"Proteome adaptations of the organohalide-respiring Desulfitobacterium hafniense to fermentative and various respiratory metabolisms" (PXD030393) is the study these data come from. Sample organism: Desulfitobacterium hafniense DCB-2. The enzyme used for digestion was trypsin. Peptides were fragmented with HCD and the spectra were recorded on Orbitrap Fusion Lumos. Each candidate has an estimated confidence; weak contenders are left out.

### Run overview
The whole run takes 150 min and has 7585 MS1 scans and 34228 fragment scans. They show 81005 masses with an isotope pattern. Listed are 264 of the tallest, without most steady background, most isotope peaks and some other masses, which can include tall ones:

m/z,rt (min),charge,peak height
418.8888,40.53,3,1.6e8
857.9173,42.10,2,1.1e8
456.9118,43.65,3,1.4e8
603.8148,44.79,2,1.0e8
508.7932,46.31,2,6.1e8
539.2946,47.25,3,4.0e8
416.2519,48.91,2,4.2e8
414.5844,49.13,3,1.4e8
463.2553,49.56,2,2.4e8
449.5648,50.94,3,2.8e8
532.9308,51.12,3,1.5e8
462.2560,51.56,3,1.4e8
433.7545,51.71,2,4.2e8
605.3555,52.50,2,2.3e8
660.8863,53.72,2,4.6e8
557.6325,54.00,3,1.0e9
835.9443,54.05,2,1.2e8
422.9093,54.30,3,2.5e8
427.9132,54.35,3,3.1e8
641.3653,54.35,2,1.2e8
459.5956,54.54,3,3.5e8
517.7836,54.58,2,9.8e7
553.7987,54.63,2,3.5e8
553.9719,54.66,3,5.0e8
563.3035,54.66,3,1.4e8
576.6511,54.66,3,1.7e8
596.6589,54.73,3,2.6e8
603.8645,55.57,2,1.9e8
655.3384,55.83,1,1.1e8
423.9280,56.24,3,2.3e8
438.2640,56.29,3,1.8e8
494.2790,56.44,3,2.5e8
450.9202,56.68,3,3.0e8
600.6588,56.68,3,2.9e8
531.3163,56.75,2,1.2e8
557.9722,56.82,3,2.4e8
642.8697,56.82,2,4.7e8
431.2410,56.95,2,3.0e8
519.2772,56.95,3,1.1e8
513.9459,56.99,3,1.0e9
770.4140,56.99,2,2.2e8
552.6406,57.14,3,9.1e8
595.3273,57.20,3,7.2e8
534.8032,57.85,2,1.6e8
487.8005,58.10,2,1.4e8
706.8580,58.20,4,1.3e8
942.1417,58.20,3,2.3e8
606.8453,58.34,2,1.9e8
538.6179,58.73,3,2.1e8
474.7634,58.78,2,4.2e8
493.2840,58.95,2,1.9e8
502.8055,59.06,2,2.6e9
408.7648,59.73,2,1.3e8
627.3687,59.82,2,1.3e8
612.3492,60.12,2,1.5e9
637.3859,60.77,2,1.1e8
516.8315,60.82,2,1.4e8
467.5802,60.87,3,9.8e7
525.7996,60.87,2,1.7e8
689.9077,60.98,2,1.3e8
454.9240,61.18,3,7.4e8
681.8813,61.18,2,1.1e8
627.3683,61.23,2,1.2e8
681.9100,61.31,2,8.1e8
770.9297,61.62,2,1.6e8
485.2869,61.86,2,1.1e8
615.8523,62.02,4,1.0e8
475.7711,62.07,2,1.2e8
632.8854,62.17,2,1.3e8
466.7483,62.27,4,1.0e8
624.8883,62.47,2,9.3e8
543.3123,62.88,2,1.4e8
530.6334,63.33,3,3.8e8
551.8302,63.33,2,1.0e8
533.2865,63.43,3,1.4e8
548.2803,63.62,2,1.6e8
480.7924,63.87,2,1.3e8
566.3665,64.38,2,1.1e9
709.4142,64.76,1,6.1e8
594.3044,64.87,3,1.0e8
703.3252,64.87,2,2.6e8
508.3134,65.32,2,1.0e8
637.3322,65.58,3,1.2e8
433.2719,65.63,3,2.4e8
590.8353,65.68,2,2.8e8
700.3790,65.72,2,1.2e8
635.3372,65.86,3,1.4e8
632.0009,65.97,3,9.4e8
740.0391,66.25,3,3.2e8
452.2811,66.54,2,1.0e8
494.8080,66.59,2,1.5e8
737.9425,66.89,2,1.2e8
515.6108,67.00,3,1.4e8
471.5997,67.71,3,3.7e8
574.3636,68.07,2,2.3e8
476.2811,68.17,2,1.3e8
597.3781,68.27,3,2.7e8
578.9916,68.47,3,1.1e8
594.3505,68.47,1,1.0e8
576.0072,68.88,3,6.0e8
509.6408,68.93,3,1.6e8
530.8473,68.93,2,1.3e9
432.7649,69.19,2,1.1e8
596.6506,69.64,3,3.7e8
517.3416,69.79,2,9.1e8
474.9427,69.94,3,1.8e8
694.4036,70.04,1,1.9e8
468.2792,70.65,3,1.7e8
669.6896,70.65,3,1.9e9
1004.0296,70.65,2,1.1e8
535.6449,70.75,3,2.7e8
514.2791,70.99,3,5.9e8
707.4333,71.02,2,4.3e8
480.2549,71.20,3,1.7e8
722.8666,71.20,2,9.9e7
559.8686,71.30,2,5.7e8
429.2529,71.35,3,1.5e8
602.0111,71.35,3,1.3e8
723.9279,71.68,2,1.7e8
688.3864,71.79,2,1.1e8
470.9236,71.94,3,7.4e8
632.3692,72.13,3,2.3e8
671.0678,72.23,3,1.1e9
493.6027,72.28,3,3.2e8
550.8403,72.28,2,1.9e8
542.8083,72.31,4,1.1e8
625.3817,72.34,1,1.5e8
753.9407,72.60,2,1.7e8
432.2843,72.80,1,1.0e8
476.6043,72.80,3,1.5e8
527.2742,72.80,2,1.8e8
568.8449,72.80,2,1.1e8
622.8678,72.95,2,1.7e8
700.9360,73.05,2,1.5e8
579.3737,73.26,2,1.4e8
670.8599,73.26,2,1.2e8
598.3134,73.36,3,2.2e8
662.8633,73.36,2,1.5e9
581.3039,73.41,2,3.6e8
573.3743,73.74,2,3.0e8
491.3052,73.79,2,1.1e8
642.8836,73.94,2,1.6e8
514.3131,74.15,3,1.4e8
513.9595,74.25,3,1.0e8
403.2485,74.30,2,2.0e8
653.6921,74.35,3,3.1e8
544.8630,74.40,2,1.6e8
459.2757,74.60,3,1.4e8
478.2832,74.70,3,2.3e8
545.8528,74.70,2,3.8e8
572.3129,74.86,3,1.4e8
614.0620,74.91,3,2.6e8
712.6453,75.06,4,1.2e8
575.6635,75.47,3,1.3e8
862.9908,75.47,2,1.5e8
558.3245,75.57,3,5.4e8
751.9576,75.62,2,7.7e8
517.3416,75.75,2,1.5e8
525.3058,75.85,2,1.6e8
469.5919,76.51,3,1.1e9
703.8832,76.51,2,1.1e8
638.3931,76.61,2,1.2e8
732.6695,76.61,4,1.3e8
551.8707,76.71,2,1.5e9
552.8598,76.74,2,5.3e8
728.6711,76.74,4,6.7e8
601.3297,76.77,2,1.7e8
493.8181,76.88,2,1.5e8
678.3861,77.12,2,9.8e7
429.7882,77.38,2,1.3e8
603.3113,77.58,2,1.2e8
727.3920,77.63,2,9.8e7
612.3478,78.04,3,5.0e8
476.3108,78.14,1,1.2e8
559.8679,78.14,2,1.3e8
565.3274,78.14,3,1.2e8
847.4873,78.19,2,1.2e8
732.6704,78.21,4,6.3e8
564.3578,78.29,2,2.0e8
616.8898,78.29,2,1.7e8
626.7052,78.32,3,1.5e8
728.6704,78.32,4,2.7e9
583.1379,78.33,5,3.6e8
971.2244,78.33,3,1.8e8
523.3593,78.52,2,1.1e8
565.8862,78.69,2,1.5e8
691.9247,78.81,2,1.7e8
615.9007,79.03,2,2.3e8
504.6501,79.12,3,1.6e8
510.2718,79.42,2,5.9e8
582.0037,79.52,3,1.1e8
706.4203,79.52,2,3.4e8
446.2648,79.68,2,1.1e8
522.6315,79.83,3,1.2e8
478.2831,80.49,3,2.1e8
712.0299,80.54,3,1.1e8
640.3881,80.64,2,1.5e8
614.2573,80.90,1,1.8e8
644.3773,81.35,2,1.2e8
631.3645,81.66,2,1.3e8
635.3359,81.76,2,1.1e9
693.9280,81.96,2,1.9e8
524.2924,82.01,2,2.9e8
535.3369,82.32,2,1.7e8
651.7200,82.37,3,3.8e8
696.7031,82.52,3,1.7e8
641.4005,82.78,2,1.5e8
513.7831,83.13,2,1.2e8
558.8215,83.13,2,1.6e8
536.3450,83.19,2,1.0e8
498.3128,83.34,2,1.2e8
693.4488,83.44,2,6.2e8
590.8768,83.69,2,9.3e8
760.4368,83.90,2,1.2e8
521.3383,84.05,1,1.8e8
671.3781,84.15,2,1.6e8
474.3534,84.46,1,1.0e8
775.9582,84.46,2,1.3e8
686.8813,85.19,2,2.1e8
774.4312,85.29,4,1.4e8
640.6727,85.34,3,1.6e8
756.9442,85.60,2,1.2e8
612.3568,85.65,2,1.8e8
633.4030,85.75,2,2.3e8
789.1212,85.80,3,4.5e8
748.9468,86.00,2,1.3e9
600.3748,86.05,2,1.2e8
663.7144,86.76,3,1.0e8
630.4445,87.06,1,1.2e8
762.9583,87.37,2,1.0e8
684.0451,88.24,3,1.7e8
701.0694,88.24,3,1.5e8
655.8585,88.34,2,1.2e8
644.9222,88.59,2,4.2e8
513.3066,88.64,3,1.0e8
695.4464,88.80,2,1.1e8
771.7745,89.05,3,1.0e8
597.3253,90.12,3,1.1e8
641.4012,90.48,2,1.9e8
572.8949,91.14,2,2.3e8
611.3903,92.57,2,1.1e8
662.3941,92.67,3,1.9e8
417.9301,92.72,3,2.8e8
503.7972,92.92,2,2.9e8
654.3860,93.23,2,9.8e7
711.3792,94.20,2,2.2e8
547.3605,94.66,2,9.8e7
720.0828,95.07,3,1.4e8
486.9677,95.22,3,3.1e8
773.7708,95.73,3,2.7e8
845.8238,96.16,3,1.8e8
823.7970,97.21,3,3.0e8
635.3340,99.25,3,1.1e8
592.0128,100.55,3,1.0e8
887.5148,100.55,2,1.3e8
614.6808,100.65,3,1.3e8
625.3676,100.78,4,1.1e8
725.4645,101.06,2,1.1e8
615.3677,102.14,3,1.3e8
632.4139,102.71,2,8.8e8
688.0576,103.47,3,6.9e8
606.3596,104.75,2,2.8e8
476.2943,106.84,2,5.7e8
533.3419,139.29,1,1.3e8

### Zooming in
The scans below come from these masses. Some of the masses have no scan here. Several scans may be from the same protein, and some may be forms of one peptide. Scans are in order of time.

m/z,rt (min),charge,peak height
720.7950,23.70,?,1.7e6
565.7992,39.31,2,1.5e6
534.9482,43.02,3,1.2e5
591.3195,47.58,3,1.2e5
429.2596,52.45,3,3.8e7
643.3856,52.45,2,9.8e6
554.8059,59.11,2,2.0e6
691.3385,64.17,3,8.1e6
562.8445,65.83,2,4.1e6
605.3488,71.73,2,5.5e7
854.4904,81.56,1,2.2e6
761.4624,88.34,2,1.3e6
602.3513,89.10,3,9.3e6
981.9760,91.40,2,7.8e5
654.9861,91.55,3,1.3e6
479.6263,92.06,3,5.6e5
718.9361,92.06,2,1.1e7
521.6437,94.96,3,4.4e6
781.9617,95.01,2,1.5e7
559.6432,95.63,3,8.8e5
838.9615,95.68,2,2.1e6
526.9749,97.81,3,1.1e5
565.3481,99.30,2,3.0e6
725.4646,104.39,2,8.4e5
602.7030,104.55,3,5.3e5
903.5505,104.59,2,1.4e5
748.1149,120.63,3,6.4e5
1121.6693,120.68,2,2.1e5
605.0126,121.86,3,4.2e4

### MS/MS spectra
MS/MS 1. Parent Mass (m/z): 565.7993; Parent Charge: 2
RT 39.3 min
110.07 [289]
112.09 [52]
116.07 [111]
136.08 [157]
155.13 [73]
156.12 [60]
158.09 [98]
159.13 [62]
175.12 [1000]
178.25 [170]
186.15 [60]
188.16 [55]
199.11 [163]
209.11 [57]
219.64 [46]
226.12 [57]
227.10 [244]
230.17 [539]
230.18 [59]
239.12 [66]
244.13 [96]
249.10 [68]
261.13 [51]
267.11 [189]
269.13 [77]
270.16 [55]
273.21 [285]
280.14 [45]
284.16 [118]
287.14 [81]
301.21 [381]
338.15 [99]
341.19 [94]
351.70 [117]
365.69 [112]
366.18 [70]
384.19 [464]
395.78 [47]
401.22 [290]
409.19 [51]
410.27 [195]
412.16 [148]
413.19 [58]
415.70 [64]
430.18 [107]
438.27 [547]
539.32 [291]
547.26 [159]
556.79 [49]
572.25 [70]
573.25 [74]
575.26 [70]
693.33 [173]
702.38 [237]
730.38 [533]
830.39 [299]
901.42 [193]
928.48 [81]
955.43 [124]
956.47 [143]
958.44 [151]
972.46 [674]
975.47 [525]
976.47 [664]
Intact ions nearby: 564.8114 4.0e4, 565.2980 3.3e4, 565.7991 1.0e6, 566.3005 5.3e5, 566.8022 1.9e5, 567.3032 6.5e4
Likeliest peptide: (+229.16)-AHEYPER
Match confidence: favoured
Next best: -
From: ABC transporter related (Dhaf_4750, B8FYZ3), if the peptide is right
What each peak is:
110.07,imm(H)
112.09,imm(R-NH3)
136.08,imm(Y)
158.09,y1-NH3+
175.12,y1+
199.11,internal-PE-CO
227.10,internal-PE
230.17,tag ion
239.12,internal-HE-CO
249.10,internal-HE-H2O
261.13,internal-YP
267.11,internal-HE
273.21,a1+
287.14,y2-NH3+
301.21,b1+
365.69,b4++
384.19,y3-NH3+
401.22,y3+
410.27,a2+
412.16,internal-HEY-H2O
415.70,y6++
430.18,internal-HEY
438.27,b2+
539.32,a3+
547.26,y4-NH3+
556.79,precursor-H2O++
693.33,y5+
702.38,a4+
730.38,b4+
830.39,y6+
928.48,a6+
956.47,b6+

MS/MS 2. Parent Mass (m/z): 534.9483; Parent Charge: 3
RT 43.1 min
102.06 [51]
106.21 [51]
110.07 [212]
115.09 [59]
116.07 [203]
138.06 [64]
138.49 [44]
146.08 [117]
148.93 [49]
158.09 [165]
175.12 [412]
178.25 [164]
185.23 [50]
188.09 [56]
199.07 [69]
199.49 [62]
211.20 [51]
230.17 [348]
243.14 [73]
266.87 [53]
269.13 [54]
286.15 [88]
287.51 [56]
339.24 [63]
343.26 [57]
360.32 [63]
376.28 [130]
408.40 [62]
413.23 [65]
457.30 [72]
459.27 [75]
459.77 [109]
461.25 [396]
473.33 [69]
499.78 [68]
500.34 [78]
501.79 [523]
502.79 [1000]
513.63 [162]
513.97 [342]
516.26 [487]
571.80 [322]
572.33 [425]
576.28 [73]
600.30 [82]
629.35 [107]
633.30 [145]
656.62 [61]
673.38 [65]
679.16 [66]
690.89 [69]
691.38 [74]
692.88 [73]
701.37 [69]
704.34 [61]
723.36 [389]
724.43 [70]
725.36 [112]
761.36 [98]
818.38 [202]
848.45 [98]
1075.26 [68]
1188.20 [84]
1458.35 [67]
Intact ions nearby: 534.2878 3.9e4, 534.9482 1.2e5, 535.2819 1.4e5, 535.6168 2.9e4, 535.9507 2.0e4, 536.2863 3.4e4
Likeliest peptide: (+229.16)-LNDGRGGAGDGTQR
Match confidence: secure
Next best: -
From: Catalase-peroxidase (katG, Q24YU1)
What each peak is:
158.09,y1-NH3+
175.12,y1+
230.17,tag ion
286.15,y2-NH3+
343.26,b1+
413.23,b6-NH3++
457.30,b2+
461.25,y4+
516.26,y11++
571.80,b10++
572.33,b3+
576.28,y5+
600.30,b11++
629.35,b4+
633.30,y6+
704.34,y7+
761.36,y8+
818.38,y9+

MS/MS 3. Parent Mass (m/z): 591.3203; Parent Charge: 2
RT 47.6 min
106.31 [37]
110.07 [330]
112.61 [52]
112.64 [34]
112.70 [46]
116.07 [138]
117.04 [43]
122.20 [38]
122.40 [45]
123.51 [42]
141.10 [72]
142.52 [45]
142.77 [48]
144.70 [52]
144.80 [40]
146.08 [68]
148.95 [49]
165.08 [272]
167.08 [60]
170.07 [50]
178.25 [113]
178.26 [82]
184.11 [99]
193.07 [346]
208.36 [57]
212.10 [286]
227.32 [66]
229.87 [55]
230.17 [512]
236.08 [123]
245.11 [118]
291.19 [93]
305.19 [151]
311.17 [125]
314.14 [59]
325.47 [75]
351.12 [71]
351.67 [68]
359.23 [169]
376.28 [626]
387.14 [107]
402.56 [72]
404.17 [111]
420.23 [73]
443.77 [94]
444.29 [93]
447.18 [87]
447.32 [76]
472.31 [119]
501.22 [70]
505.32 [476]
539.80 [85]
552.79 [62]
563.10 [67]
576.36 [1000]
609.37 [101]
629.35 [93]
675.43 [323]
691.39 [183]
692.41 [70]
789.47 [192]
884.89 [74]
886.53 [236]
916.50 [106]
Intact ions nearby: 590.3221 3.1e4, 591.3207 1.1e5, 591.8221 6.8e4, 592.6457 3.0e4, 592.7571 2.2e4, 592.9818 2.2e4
Likeliest peptide: unidentified

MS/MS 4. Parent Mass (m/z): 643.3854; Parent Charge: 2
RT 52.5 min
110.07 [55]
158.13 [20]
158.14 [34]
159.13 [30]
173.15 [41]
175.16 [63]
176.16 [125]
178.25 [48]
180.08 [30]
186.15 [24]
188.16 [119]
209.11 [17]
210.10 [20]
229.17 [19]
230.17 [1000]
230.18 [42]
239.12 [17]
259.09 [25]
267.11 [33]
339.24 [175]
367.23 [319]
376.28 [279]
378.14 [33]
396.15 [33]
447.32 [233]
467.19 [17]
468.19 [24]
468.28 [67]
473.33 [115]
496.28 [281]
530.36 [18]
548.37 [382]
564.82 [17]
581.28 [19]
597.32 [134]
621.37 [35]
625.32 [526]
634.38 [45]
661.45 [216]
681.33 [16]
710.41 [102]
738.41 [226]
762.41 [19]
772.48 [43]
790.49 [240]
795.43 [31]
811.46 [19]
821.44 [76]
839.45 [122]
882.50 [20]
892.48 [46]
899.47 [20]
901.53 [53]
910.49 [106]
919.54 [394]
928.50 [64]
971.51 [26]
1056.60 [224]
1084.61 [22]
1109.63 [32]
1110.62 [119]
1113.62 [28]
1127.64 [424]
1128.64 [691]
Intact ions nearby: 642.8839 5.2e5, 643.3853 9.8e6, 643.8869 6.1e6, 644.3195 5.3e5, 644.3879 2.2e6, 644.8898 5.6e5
Likeliest peptide: (+229.16)-HEEITAK(+229.16)
Match confidence: secure
Next best: -
From: Heat shock protein Hsp20 (Dhaf_1695, B8FPS7)
What each peak is:
110.07,imm(H)
230.17,tag ion
259.09,internal-EE
339.24,a1+
367.23,b1+
376.28,y1+
447.32,y2+
468.28,a2+
496.28,b2+
530.36,y3-H2O+
548.37,y3+
597.32,a3+
625.32,b3+
634.38,precursor-H2O++
661.45,y4+
710.41,a4+
738.41,b4+
772.48,y5-H2O+
790.49,y5+
811.46,a5+
821.44,b5-H2O+
839.45,b5+
882.50,a6+
892.48,b6-H2O+
901.53,y6-H2O+
910.49,b6+
919.54,y6+

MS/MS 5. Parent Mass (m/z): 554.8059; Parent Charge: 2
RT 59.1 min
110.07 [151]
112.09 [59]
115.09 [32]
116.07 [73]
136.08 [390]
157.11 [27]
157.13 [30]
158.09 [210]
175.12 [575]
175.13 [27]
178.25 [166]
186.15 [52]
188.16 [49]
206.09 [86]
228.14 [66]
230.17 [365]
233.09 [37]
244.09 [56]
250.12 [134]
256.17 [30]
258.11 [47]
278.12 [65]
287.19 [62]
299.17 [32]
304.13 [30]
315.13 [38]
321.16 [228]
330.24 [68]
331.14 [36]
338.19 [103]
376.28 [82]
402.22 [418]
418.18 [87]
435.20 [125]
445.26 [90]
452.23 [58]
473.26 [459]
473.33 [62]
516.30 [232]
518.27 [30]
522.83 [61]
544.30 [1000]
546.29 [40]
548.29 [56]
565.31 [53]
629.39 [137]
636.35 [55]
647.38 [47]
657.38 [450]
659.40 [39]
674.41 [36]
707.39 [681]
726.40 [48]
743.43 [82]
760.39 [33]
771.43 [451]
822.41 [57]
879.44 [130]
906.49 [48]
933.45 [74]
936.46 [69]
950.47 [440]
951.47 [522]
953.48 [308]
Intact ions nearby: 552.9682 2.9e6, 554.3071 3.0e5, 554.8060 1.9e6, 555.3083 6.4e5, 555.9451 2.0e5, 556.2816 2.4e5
Likeliest peptide: (+229.16)-GDAALNYR
Match confidence: secure
Next best: -
From: Bifunctional NAD(P)H-hydrate repair enzyme (nnrD, B8G279)
What each peak is:
112.09,imm(R-NH3)
136.08,imm(Y)
157.11,y1-H2O+
158.09,y1-NH3+
175.12,y1+
228.14,internal-LN
230.17,tag ion
250.12,internal-NY-CO
256.17,internal-AAL
258.11,internal-DAA
278.12,internal-NY
287.19,b1+
299.17,internal-ALN
321.16,y2-NH3+
338.19,y2+
402.22,b2+
435.20,y3-NH3+
445.26,a3+
452.23,y3+
473.26,b3+
516.30,a4+
544.30,b4+
546.29,precursor-NH3++
548.29,y4-NH3+
565.31,y4+
629.39,a5+
636.35,y5+
657.38,b5+
707.39,y6+
743.43,a6+
771.43,b6+
822.41,y7+

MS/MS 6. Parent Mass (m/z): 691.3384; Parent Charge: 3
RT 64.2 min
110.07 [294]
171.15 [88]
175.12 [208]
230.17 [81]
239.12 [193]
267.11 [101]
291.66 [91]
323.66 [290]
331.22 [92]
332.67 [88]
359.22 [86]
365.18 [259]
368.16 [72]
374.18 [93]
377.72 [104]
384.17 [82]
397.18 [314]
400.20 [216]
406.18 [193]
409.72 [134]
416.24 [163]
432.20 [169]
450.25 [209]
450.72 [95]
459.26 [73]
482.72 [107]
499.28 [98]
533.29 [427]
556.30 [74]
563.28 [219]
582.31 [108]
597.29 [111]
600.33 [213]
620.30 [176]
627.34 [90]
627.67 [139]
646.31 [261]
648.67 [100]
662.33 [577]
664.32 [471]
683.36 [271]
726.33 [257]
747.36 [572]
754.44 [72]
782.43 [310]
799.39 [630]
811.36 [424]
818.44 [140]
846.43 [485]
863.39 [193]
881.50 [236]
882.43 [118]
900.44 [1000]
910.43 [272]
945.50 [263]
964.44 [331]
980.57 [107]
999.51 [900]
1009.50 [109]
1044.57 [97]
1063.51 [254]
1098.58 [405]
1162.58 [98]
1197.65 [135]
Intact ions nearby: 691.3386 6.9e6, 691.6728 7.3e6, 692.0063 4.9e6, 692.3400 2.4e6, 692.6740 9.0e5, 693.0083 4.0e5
Likeliest peptide: (+229.16)-EGM(+31.99)TMVVVTHEM(+15.99)GFAR
Match confidence: favoured
Next best: (+229.16)-EGMTM(+31.99)VVVTHEM(+15.99)GFAR, outside chance
These differ only in where the modification sits.
From: ABC transporter related (Dhaf_4750, B8FYZ3)
What each peak is (first sequence):
110.07,imm(H)
175.12,y1+
230.17,tag ion
331.22,a1+
359.22,b1+
368.16,internal-THE
400.20,y7-CH4SO++
416.24,b2+
432.20,y7++
450.25,y4+
450.72,y8-CH4SO++
482.72,y8++
533.29,y5-CH4SO+
597.29,y5+
662.33,y6-CH4SO+
726.33,y6+
799.39,y7-CH4SO+
811.36,b5+
863.39,y7+
882.43,a6+
900.44,y8-CH4SO+
910.43,b6+
964.44,y8+
999.51,y9-CH4SO+
1009.50,b7+
1063.51,y9+
1098.58,y10-CH4SO+
1162.58,y10+
1197.65,y11-CH4SO+

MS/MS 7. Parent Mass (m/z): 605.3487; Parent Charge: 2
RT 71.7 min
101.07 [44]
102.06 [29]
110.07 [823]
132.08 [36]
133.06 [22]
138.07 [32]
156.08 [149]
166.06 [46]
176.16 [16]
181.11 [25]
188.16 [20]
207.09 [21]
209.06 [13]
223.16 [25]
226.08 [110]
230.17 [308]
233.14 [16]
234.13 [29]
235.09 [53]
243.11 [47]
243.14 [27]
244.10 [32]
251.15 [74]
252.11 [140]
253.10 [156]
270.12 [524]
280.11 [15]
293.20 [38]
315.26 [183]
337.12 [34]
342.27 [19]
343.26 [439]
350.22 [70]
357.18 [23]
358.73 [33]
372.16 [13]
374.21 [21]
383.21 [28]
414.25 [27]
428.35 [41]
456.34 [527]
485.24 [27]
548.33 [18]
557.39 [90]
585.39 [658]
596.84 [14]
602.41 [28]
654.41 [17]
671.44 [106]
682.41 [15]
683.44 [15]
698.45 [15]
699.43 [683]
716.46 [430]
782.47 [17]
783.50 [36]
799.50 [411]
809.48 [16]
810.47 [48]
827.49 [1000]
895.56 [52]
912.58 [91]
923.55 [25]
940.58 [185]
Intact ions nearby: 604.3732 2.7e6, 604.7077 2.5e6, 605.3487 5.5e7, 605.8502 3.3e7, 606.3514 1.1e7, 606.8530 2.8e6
Likeliest peptide: (+229.16)-ILENQIHN
Match confidence: secure
Next best: -
From: 4Fe-4S ferredoxin iron-sulfur binding domain protein (Dhaf_0675, B8FVV4)
What each peak is:
101.07,imm(Q)
102.06,imm(E)
110.07,imm(H)
133.06,y1+
223.16,internal-IH-CO
226.08,internal-EN-H2O
230.17,tag ion
243.11,internal-NQ
243.14,internal-LE
244.10,internal-EN
251.15,internal-IH
252.11,y2-H2O+
253.10,y2-NH3+
270.12,y2+
315.26,a1+
343.26,b1+
357.18,internal-LEN
372.16,internal-ENQ
383.21,y3+
428.35,a2+
456.34,b2+
485.24,internal-LENQ
557.39,a3+
585.39,b3+
596.84,precursor-NH3++
671.44,a4+
682.41,b4-NH3+
699.43,b4+
799.50,a5+
809.48,b5-H2O+
810.47,b5-NH3+
827.49,b5+
912.58,a6+
923.55,b6-NH3+
940.58,b6+

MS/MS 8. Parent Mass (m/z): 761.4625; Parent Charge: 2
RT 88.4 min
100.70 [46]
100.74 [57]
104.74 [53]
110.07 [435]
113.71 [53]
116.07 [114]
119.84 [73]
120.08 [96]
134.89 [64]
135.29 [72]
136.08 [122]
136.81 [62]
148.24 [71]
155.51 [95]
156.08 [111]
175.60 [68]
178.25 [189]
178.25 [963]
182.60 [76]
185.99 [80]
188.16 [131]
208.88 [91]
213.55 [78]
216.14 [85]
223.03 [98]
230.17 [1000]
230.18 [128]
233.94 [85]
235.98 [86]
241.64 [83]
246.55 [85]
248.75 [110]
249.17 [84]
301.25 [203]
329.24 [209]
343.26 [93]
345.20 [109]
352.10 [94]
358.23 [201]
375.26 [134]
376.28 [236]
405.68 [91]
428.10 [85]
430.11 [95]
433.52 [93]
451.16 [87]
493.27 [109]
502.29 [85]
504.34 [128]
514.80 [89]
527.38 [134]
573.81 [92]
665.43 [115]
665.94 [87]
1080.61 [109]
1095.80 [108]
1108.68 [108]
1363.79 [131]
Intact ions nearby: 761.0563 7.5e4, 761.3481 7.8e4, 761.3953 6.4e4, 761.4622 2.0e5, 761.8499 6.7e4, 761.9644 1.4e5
Likeliest peptide: no confident match

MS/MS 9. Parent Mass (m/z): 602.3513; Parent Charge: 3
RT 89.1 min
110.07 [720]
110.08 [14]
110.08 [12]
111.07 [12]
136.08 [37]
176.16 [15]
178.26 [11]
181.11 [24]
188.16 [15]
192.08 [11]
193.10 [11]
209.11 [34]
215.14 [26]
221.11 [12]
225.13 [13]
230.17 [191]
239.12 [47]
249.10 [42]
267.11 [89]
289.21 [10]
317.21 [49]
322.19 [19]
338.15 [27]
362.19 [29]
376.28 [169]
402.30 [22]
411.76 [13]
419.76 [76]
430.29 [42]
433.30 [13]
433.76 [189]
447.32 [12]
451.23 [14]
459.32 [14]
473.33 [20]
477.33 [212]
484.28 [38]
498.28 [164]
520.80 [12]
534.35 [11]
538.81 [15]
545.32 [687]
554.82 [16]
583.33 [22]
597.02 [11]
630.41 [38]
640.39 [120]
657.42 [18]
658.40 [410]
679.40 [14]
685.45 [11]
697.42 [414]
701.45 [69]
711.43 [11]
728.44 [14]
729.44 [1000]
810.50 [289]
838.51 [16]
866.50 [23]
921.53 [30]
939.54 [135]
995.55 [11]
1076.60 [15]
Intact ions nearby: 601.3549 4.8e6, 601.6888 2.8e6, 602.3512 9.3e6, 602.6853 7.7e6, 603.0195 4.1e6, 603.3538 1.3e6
Likeliest peptide: (+229.16)-SIDIAHELGYTK(+229.16)
Match confidence: secure
Next best: -
From: Iron (Metal) dependent repressor, DtxR family (Dhaf_3457, B8FQ14)
What each peak is:
110.07,imm(H)
136.08,imm(Y)
181.11,internal-AH-CO
209.11,internal-AH
230.17,tag ion
239.12,internal-HE-CO
249.10,internal-HE-H2O
267.11,internal-HE
289.21,a1+
317.21,b1+
322.19,internal-IAH
338.15,internal-AHE
376.28,y1+
402.30,a2+
430.29,b2+
433.76,b6++
451.23,internal-IAHE
459.32,y2-H2O+
477.33,y2+
498.28,b7++
538.81,y7++
545.32,b3+
554.82,b8++
583.33,b9++
630.41,a4+
640.39,y3+
658.40,b4+
679.40,y4-H2O+
697.42,y4+
701.45,a5+
711.43,b5-H2O+
729.44,b5+
810.50,y5+
838.51,a6+
866.50,b6+
921.53,y6-H2O+
939.54,y6+
995.55,b7+
1076.60,y7+

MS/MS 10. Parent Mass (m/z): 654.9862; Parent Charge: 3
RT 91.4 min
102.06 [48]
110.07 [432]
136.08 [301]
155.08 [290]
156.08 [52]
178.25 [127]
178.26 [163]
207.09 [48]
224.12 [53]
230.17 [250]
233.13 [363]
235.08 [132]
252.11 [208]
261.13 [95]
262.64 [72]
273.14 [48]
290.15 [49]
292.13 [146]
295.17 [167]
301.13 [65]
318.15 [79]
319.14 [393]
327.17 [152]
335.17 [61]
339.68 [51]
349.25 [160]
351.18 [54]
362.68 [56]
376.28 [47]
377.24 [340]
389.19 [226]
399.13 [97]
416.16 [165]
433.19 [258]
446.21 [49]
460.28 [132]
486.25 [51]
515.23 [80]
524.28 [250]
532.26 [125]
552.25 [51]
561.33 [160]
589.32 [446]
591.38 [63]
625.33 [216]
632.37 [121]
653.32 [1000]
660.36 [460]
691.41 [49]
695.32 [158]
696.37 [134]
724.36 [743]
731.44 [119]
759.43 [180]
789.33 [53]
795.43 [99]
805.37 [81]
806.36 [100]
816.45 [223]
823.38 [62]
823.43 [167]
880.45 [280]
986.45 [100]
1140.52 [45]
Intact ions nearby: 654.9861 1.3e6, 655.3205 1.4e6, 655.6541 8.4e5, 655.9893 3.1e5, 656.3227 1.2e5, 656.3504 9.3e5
Likeliest peptide: (+229.16)-FM(+15.99)EAVGPYQYVNHY
Match confidence: secure
Next best: -
From: Cephalosporin hydroxylase (Dhaf_4184, B8FTV0)
What each peak is:
102.06,imm(E)
110.07,imm(H)
136.08,imm(Y)
155.08,internal-GP
224.12,internal-NH-CO
230.17,tag ion
233.13,internal-PY-CO
252.11,internal-NH
261.13,internal-PY
292.13,internal-YQ
301.13,y2-H2O+
318.15,internal-GPY
319.14,y2+
349.25,a1+
351.18,internal-VNH
377.24,b1+
389.19,internal-PYQ
416.16,y3-NH3+
433.19,y3+
446.21,internal-GPYQ
460.28,b2-CH4SO+
515.23,y4-NH3+
524.28,b2+
532.26,y4+
552.25,internal-PYQY
589.32,b3-CH4SO+
625.33,a3+
653.32,b3+
660.36,b4-CH4SO+
695.32,y5+
696.37,a4+
724.36,b4+
759.43,b5-CH4SO+
795.43,a5+
806.36,y6-NH3+
816.45,b6-CH4SO+
823.38,y6+
823.43,b5+
880.45,b6+
986.45,y7+
1140.52,y9+

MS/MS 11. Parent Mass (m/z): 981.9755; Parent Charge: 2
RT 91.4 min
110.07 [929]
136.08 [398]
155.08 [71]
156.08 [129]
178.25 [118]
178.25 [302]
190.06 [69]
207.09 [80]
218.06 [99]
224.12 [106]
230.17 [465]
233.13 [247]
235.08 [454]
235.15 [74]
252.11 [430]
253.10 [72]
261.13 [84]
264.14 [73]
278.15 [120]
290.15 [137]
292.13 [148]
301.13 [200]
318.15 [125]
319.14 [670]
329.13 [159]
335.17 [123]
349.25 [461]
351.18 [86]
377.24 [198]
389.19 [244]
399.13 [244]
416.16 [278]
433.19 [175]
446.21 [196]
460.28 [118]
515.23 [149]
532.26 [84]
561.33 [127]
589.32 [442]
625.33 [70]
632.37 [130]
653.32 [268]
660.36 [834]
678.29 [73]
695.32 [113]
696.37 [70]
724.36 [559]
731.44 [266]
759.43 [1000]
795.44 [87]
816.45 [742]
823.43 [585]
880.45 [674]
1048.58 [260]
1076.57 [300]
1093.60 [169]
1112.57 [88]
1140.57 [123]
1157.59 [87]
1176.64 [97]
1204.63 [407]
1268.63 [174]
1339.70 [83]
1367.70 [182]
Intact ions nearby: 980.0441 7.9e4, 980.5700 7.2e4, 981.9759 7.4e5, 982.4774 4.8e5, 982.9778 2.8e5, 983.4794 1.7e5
Same neutral mass as scan 10, in a different charge state and at about the same time. The peaks in common include that scan's b3+, b4+, b5+, b6+, y2+, y3+, y4+ and y5+.
Likeliest peptide: (+229.16)-FM(+15.99)EAVGPYQYVNHY
Match confidence: secure
Next best: -
From: Cephalosporin hydroxylase (Dhaf_4184, B8FTV0)
What each peak is:
110.07,imm(H)
136.08,imm(Y)
230.17,tag ion
301.13,y2-H2O+
318.15,internal-GPY
319.14,y2+
349.25,a1+
351.18,internal-VNH
377.24,b1+
389.19,internal-PYQ
416.16,y3-NH3+
433.19,y3+
446.21,internal-GPYQ
460.28,b2-CH4SO+
515.23,y4-NH3+
532.26,y4+
589.32,b3-CH4SO+
625.33,a3+
653.32,b3+
660.36,b4-CH4SO+
678.29,y5-NH3+
695.32,y5+
696.37,a4+
724.36,b4+
759.43,b5-CH4SO+
795.44,a5+
816.45,b6-CH4SO+
823.43,b5+
880.45,b6+
1076.57,b8-CH4SO+
1112.57,a8+
1140.57,b8+
1204.63,b9-CH4SO+
1268.63,b9+
1367.70,b10-CH4SO+

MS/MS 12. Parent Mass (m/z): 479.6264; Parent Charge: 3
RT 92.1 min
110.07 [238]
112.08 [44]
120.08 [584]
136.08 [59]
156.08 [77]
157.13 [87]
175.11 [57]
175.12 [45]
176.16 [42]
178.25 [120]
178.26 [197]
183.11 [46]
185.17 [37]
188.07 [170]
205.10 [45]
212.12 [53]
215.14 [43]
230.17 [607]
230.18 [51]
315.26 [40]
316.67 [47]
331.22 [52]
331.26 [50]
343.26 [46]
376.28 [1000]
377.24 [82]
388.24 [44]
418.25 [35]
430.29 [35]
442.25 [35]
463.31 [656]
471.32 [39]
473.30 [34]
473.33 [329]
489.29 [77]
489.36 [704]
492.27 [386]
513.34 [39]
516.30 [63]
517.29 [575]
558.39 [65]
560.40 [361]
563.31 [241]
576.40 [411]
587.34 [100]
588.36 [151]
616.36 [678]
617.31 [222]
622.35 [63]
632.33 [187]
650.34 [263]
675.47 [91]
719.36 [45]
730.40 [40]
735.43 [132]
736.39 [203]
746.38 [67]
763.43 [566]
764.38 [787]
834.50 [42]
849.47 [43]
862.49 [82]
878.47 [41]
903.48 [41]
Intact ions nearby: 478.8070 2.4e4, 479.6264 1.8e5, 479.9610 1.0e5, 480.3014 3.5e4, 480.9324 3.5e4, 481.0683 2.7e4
Likeliest peptide: (+229.16)-FDASNLAIK(+229.16)
Match confidence: secure
Next best: -
From: Uncharacterized protein (Dhaf_0997, B8FYH0)
What each peak is:
120.08,imm(F)
230.17,tag ion
376.28,y1+
377.24,b1+
489.36,y2+
492.27,b2+
560.40,y3+
563.31,b3+
622.35,a4+
632.33,b4-H2O+
650.34,b4+
736.39,a5+
746.38,b5-H2O+
764.38,b5+

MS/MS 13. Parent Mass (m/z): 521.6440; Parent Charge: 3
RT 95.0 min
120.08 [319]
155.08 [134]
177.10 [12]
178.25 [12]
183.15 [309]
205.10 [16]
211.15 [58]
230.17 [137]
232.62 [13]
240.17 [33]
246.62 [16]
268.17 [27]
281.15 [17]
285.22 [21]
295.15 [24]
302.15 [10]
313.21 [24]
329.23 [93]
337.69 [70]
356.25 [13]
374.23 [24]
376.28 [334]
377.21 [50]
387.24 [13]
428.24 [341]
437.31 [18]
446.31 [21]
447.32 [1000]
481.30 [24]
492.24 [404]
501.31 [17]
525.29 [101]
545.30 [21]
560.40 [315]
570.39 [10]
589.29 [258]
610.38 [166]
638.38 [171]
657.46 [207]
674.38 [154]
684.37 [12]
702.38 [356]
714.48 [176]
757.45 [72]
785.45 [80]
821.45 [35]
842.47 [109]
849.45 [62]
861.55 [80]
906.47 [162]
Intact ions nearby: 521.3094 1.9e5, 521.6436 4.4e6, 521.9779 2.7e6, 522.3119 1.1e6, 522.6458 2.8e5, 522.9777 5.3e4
Likeliest peptide: (+229.16)-M(+15.99)DPIFGPIAK(+229.16)
Match confidence: secure
Next best: -
From: Catalase-peroxidase (katG, Q24YU1)
What each peak is:
120.08,imm(F)
155.08,internal-GP
177.10,internal-FG-CO
183.15,internal-PI-CO
205.10,internal-FG
211.15,internal-PI
230.17,tag ion
268.17,internal-GPI
302.15,internal-FGP
329.23,y4++
376.28,y1+
377.21,b1+
428.24,b2-CH4SO+
447.32,y2+
492.24,b2+
525.29,b3-CH4SO+
560.40,y3+
589.29,b3+
638.38,b4-CH4SO+
657.46,y4+
674.38,a4+
684.37,b4-H2O+
702.38,b4+
714.48,y5+
785.45,b5-CH4SO+
821.45,a5+
842.47,b6-CH4SO+
849.45,b5+
861.55,y6+
906.47,b6+

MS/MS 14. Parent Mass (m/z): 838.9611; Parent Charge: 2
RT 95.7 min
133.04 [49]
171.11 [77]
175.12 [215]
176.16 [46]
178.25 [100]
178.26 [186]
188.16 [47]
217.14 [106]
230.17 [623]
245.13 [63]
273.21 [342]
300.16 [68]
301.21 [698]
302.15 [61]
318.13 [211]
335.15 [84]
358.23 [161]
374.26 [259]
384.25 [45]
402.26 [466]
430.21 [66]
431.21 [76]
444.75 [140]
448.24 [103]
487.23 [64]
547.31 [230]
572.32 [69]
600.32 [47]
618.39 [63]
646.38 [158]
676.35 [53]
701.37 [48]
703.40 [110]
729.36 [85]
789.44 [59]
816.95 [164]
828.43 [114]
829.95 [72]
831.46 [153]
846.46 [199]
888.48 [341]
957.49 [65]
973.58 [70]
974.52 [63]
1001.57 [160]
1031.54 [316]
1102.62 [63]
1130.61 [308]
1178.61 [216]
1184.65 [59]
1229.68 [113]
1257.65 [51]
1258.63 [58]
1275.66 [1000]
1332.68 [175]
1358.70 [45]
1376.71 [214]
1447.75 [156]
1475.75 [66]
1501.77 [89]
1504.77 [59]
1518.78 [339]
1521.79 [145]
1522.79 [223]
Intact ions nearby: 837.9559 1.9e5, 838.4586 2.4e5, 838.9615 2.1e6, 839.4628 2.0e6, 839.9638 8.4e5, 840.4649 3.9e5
Likeliest peptide: (+229.16)-ATPFGQGLEVIC(+57.02)R
Match confidence: secure
Next best: -
From: phosphoribosylaminoimidazolesuccinocarboxamide synthase (Dhaf_0799, B8FWX6)
What each peak is:
133.04,imm(C(cam))
171.11,internal-GL
175.12,y1+
217.14,internal-PF-CO
230.17,tag ion
245.13,internal-PF
273.21,a1+
300.16,internal-GLE
301.21,b1+
302.15,internal-PFG
318.13,y2-NH3+
335.15,y2+
374.26,a2+
384.25,b2-H2O+
402.26,b2+
430.21,internal-PFGQ
431.21,y3-NH3+
448.24,y3+
487.23,internal-PFGQG
547.31,y4+
600.32,internal-PFGQGL
618.39,a4+
646.38,b4+
676.35,y5+
703.40,b5+
789.44,y6+
829.95,precursor-H2O++
831.46,b6+
846.46,y7+
888.48,b7+
957.49,y8-NH3+
973.58,a8+
974.52,y8+
1001.57,b8+
1031.54,y9+
1102.62,a9+
1130.61,b9+
1178.61,y10+
1229.68,b10+
1257.65,y11-H2O+
1258.63,y11-NH3+
1275.66,y11+
1358.70,y12-H2O+
1376.71,y12+

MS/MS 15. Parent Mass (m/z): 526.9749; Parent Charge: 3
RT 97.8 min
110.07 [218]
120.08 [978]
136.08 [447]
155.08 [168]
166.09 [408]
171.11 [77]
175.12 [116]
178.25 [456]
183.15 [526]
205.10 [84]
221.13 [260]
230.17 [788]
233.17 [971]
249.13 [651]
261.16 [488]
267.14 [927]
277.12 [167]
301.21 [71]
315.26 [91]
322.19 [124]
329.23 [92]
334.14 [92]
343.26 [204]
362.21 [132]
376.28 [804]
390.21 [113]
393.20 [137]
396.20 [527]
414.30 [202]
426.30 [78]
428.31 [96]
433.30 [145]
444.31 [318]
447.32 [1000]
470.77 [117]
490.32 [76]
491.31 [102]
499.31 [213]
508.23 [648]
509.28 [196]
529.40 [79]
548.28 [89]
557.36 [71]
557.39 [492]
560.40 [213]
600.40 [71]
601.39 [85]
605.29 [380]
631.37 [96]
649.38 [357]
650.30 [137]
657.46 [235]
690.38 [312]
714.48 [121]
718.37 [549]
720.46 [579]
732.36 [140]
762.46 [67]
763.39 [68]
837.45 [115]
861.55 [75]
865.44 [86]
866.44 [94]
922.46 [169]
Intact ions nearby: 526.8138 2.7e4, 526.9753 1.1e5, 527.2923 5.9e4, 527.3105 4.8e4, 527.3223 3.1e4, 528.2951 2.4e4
Compared with scan 13, the neutral mass is about 15.99 Da heavier. Recurring here: scan 13's y1+, y2+, y3+, y4+, y4++, y5+ and y6+. Shifted by that mass: scan 13's b1+ to 393.20, b2+ to 508.23, b3+ to 605.29, b4+ to 718.37, b5+ to 865.44.
Likeliest peptide: (+229.16)-M(+31.99)DPIFGPIAK(+229.16)
Match confidence: probable
Next best: -
From: Catalase-peroxidase (katG, Q24YU1)
What each peak is:
120.08,imm(F)
230.17,tag ion
329.23,y4++
376.28,y1+
393.20,b1+
447.32,y2+
508.23,b2+
560.40,y3+
605.29,b3+
657.46,y4+
690.38,a4+
714.48,y5+
718.37,b4+
837.45,a5+
861.55,y6+
865.44,b5+
866.44,b5+ isotope
922.46,b6+

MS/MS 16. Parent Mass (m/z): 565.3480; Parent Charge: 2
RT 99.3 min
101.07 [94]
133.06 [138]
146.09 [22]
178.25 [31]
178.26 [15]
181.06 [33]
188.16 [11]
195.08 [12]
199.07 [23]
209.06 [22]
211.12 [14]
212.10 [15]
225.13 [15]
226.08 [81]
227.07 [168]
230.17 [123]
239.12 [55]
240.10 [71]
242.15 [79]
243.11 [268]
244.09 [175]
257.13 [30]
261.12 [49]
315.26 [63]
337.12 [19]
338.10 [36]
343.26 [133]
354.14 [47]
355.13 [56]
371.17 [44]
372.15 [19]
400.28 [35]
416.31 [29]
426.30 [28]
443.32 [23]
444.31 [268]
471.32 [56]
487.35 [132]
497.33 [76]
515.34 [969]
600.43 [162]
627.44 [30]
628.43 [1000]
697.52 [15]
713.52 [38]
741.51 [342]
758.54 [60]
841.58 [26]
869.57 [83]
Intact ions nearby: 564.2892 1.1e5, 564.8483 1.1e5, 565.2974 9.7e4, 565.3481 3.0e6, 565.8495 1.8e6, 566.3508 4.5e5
Likeliest peptide: (+229.16)-LTAILQQN
Match confidence: secure
Next best: -
From: 4Fe-4S ferredoxin iron-sulfur binding domain protein (Dhaf_0675, B8FVV4)
What each peak is:
101.07,imm(Q)
133.06,y1+
230.17,tag ion
242.15,internal-LQ
243.11,y2-H2O+
244.09,y2-NH3+
257.13,internal-QQ
261.12,y2+
315.26,a1+
343.26,b1+
371.17,y3-H2O+
372.15,y3-NH3+
416.31,a2+
426.30,b2-H2O+
444.31,b2+
487.35,a3+
497.33,b3-H2O+
515.34,b3+
600.43,a4+
628.43,b4+
713.52,a5+
741.51,b5+
841.58,a6+
869.57,b6+

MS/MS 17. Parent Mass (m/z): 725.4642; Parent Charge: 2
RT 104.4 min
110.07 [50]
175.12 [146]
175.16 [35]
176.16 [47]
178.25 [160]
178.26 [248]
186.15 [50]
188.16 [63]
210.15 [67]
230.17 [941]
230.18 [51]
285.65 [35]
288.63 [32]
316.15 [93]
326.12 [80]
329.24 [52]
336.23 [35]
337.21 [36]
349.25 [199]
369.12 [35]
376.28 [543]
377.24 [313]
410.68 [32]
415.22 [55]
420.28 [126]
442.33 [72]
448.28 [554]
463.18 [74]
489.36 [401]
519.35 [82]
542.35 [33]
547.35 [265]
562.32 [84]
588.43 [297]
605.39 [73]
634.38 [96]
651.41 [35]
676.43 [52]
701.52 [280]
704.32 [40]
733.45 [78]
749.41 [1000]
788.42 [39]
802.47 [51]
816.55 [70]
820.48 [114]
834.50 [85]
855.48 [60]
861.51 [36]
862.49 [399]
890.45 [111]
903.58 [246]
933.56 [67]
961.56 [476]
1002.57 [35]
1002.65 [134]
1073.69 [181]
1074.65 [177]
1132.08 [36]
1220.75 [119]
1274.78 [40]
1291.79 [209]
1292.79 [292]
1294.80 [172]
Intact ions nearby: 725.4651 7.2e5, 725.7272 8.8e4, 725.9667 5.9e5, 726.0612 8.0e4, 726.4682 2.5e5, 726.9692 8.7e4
Likeliest peptide: (+229.16)-FAVSDIVIK(+229.16)
Match confidence: secure
Next best: -
From: Arsenite methyltransferase (Dhaf_1201, B8G144)
What each peak is:
230.17,tag ion
316.15,internal-SDI
349.25,a1+
376.28,y1+
377.24,b1+
415.22,internal-VSDI
420.28,a2+
448.28,b2+
489.36,y2+
519.35,a3+
547.35,b3+
588.43,y3+
634.38,b4+
701.52,y4+
749.41,b5+
816.55,y5+
834.50,a6+
862.49,b6+
903.58,y6+
933.56,a7+
961.56,b7+
1002.65,y7+
1073.69,y8+
1074.65,b8+

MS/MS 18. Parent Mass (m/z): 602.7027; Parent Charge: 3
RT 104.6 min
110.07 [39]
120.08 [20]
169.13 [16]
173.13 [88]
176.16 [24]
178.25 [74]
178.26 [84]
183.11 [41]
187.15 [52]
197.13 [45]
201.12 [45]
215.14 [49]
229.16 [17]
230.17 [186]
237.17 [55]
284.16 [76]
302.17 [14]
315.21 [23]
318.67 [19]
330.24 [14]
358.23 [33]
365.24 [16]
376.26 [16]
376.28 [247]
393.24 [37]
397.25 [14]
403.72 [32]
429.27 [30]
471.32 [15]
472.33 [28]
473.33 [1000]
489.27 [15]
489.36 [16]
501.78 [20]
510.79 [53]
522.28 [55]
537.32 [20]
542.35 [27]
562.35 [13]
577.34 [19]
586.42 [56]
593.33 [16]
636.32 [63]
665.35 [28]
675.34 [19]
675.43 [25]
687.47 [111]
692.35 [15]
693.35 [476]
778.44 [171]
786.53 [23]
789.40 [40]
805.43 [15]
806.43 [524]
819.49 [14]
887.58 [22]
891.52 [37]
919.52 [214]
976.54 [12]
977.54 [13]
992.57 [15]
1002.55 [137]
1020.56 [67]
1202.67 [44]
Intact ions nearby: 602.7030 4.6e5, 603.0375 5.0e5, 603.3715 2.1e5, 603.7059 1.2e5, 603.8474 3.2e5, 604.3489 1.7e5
Likeliest peptide: (+229.16)-YENGLLTVTLPK(+229.16)
Match confidence: secure
Next best: -
From: Heat shock protein Hsp20 (Dhaf_1695, B8FPS7)
What each peak is:
173.13,internal-TV-CO
183.11,internal-TV-H2O
187.15,internal-LT-CO
197.13,internal-LT-H2O
201.12,internal-TV
215.14,internal-LT
230.17,tag ion
237.17,y2++
284.16,internal-TVT-H2O
302.17,internal-TVT
365.24,a1+
376.28,y1+
393.24,b1+
473.33,y2+
522.28,b2+
586.42,y3+
636.32,b3+
665.35,a4+
675.34,b4-H2O+
687.47,y4+
693.35,b4+
778.44,a5+
786.53,y5+
789.40,b5-NH3+
806.43,b5+
887.58,y6+
891.52,a6+
919.52,b6+
992.57,a7+
1002.55,b7-H2O+
1020.56,b7+
1202.67,b9-H2O+

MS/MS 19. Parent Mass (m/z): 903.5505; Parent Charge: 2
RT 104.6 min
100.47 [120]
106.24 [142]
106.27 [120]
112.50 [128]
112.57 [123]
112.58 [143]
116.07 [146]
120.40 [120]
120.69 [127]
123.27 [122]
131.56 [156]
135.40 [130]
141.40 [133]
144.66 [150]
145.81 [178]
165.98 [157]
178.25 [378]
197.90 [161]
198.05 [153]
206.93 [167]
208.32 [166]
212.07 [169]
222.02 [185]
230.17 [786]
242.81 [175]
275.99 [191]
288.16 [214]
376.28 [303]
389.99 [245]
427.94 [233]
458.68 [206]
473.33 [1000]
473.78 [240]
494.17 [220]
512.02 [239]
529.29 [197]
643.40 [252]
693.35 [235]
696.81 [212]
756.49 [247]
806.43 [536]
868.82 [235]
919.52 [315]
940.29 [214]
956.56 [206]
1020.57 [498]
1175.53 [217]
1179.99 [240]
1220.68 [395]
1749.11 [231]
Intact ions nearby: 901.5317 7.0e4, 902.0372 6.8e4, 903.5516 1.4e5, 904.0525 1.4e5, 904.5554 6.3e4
The same neutral mass as scan 18, in a different charge state and at about the same time. Shared peaks include scan 18's b4+, b5+, b6+, b7+, y1+ and y2+.
Likeliest peptide: (+229.16)-YENGLLTVTLPK(+229.16)
Match confidence: secure
Next best: -
From: Heat shock protein Hsp20 (Dhaf_1695, B8FPS7)
What each peak is:
230.17,tag ion
376.28,y1+
473.33,y2+
693.35,b4+
806.43,b5+
919.52,b6+
1020.57,b7+
1220.68,b9+

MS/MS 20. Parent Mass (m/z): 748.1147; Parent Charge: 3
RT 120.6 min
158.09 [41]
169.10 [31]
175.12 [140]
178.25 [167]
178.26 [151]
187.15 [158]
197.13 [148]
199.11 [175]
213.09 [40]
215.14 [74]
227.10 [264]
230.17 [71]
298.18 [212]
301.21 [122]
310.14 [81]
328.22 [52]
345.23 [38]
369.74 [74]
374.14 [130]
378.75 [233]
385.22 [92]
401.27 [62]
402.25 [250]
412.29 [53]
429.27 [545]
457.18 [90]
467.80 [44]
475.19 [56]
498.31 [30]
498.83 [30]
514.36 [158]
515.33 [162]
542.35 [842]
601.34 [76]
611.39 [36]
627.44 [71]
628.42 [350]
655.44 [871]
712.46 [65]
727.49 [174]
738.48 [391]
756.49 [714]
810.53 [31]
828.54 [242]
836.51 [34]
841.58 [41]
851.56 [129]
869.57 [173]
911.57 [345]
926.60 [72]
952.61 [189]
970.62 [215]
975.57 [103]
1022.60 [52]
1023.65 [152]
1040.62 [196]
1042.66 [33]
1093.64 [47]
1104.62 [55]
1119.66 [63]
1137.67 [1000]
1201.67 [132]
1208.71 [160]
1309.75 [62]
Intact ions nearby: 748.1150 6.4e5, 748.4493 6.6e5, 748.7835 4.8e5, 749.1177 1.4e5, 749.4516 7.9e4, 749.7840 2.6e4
Likeliest peptide: (+229.16)-AQLLTLTAPEM(+15.99)TVLLGGLR
Match confidence: secure
Next best: -
From: Catalase-peroxidase (katG, Q24YU1)
What each peak is:
158.09,y1-NH3+
169.10,internal-AP
175.12,y1+
187.15,internal-LT-CO
197.13,internal-LT-H2O
199.11,internal-PE-CO
215.14,internal-LT
227.10,internal-PE
230.17,tag ion
301.21,b1+
328.22,internal-LLT
345.23,y3+
374.14,internal-PEM(+15.99)
385.22,y4-NH3+
401.27,a2+
402.25,y4+
429.27,b2+
475.19,internal-PEM(+15.99)T
498.31,y5-NH3+
514.36,a3+
515.33,y5+
542.35,b3+
601.34,y11++
611.39,y6-NH3+
627.44,a4+
628.42,y6+
655.44,b4+
727.49,y7+
738.48,b5-H2O+
756.49,b5+
810.53,y8-H2O+
828.54,y8+
841.58,a6+
851.56,b6-H2O+
869.57,b6+
911.57,y9-CH4SO+
952.61,b7-H2O+
970.62,b7+
975.57,y9+
1023.65,b8-H2O+
1040.62,y10-CH4SO+
1104.62,y10+
1137.67,y11-CH4SO+
1201.67,y11+
1208.71,y12-CH4SO+
1309.75,y13-CH4SO+

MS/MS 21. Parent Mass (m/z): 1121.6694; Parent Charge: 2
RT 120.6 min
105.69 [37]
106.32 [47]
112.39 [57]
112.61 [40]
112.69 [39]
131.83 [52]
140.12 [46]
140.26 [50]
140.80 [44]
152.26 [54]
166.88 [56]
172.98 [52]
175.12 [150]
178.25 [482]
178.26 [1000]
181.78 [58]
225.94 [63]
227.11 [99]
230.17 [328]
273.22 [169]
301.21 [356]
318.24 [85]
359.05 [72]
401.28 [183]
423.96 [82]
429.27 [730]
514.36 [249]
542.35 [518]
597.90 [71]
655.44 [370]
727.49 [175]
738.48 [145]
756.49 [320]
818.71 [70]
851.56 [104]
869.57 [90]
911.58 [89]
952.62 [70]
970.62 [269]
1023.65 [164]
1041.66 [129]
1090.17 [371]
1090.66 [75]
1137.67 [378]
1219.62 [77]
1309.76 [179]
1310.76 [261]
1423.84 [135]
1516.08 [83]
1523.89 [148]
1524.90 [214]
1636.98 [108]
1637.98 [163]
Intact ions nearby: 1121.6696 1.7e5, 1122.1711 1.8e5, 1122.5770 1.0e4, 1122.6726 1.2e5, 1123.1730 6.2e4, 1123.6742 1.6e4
Same neutral mass as scan 20, in a different charge state and at about the same time. Shared peaks include scan 20's b2+, b3+, b4+, b5+, b6+, b7+, y1+ and y7+.
Likeliest peptide: (+229.16)-AQLLTLTAPEM(+15.99)TVLLGGLR
Match confidence: secure
Next best: -
From: Catalase-peroxidase (katG, Q24YU1)
What each peak is:
175.12,y1+
227.11,internal-PE
230.17,tag ion
273.22,a1+
301.21,b1+
401.28,a2+
429.27,b2+
514.36,a3+
542.35,b3+
655.44,b4+
727.49,y7+
738.48,b5-H2O+
756.49,b5+
851.56,b6-H2O+
869.57,b6+
911.58,y9-CH4SO+
952.62,b7-H2O+
970.62,b7+
1023.65,b8-H2O+
1041.66,b8+
1137.67,y11-CH4SO+
1309.76,y13-CH4SO+
1310.76,y13-CH4SO+ isotope
1523.89,y15-CH4SO+
1524.90,y15-CH4SO+ isotope
1636.98,y16-CH4SO+
1637.98,y16-CH4SO+ isotope

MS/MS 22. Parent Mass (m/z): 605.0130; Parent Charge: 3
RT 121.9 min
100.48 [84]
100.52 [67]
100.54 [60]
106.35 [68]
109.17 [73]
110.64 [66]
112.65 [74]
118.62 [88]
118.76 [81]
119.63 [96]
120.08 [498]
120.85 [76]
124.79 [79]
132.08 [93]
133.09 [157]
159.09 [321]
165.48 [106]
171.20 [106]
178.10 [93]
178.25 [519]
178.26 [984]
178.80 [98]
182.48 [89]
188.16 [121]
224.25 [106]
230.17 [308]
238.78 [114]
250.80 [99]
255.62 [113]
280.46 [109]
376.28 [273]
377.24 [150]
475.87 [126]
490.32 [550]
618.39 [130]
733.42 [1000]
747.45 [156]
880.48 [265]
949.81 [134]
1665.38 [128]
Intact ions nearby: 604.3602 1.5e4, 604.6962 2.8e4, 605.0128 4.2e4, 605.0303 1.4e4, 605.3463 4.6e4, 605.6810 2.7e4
Likeliest peptide: (+229.16)-FLQDFVSAWNK(+229.16)
Match confidence: secure
Next best: -
From: Catalase-peroxidase (katG, Q24YU1)
What each peak is:
120.08,imm(F)
159.09,imm(W)
230.17,tag ion
376.28,y1+
377.24,b1+
490.32,b2+
618.39,b3+
733.42,b4+
747.45,y4+
880.48,b5+

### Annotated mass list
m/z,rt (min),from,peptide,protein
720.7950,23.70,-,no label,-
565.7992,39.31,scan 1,(+229.16)-AHEYPER (uncertain),"ABC transporter related (B8FYZ3), if the peptide is right"
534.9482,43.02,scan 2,(+229.16)-LNDGRGGAGDGTQR,katG
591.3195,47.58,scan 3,no label,-
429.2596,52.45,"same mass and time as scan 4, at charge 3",(+229.16)-HEEITAK(+229.16),Heat shock protein Hsp20 (B8FPS7)
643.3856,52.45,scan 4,(+229.16)-HEEITAK(+229.16),Heat shock protein Hsp20 (B8FPS7)
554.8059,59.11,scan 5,(+229.16)-GDAALNYR,nnrD
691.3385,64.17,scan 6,(+229.16)-EGM(+31.99)TMVVVTHEM(+15.99)GFAR (site uncertain),ABC transporter related (B8FYZ3)
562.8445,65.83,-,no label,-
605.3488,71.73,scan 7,(+229.16)-ILENQIHN,4Fe-4S ferredoxin iron-sulfur binding domain protein (B8FVV4)
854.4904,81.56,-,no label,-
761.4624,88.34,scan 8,no label,-
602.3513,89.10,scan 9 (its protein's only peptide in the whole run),(+229.16)-SIDIAHELGYTK(+229.16),"Iron (Metal) dependent repressor, DtxR family (B8FQ14) (rests on one peptide)"
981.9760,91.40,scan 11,(+229.16)-FM(+15.99)EAVGPYQYVNHY,Cephalosporin hydroxylase (B8FTV0)
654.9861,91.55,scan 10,(+229.16)-FM(+15.99)EAVGPYQYVNHY,Cephalosporin hydroxylase (B8FTV0)
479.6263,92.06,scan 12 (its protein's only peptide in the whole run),(+229.16)-FDASNLAIK(+229.16),Uncharacterized protein (B8FYH0) (rests on one peptide)
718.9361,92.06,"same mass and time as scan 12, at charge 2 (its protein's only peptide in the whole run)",(+229.16)-FDASNLAIK(+229.16),Uncharacterized protein (B8FYH0) (rests on one peptide)
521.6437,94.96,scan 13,(+229.16)-M(+15.99)DPIFGPIAK(+229.16),katG
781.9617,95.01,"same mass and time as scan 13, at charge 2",(+229.16)-M(+15.99)DPIFGPIAK(+229.16),katG
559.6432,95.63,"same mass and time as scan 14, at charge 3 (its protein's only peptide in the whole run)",(+229.16)-ATPFGQGLEVIC(+57.02)R,phosphoribosylaminoimidazolesuccinocarboxamide synthase (B8FWX6) (rests on one peptide)
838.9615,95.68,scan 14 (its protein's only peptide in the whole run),(+229.16)-ATPFGQGLEVIC(+57.02)R,phosphoribosylaminoimidazolesuccinocarboxamide synthase (B8FWX6) (rests on one peptide)
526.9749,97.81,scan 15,(+229.16)-M(+31.99)DPIFGPIAK(+229.16),katG
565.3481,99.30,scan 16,(+229.16)-LTAILQQN,4Fe-4S ferredoxin iron-sulfur binding domain protein (B8FVV4)
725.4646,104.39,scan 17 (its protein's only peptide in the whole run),(+229.16)-FAVSDIVIK(+229.16),Arsenite methyltransferase (B8G144) (rests on one peptide)
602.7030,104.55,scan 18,(+229.16)-YENGLLTVTLPK(+229.16),Heat shock protein Hsp20 (B8FPS7)
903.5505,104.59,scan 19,(+229.16)-YENGLLTVTLPK(+229.16),Heat shock protein Hsp20 (B8FPS7)
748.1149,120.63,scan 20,(+229.16)-AQLLTLTAPEM(+15.99)TVLLGGLR,katG
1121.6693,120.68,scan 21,(+229.16)-AQLLTLTAPEM(+15.99)TVLLGGLR,katG
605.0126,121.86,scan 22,(+229.16)-FLQDFVSAWNK(+229.16),katG

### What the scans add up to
- Scans 2, 13, 15, 20, 21 and 22: 4 peptides of Catalase-peroxidase (katG, Q24YU1). These scans cover residues 103-116, 376-385, 603-621 and 710-720 of its 730 residues.
- Scans 4, 18 and 19: 2 peptides of Heat shock protein Hsp20 (Dhaf_1695, B8FPS7). These scans cover residues 119-137 of its 151 residues.
- Scans 7 and 16: 2 peptides of 4Fe-4S ferredoxin iron-sulfur binding domain protein (Dhaf_0675, B8FVV4). These scans cover residues 189-196 and 242-249 of its 249 residues.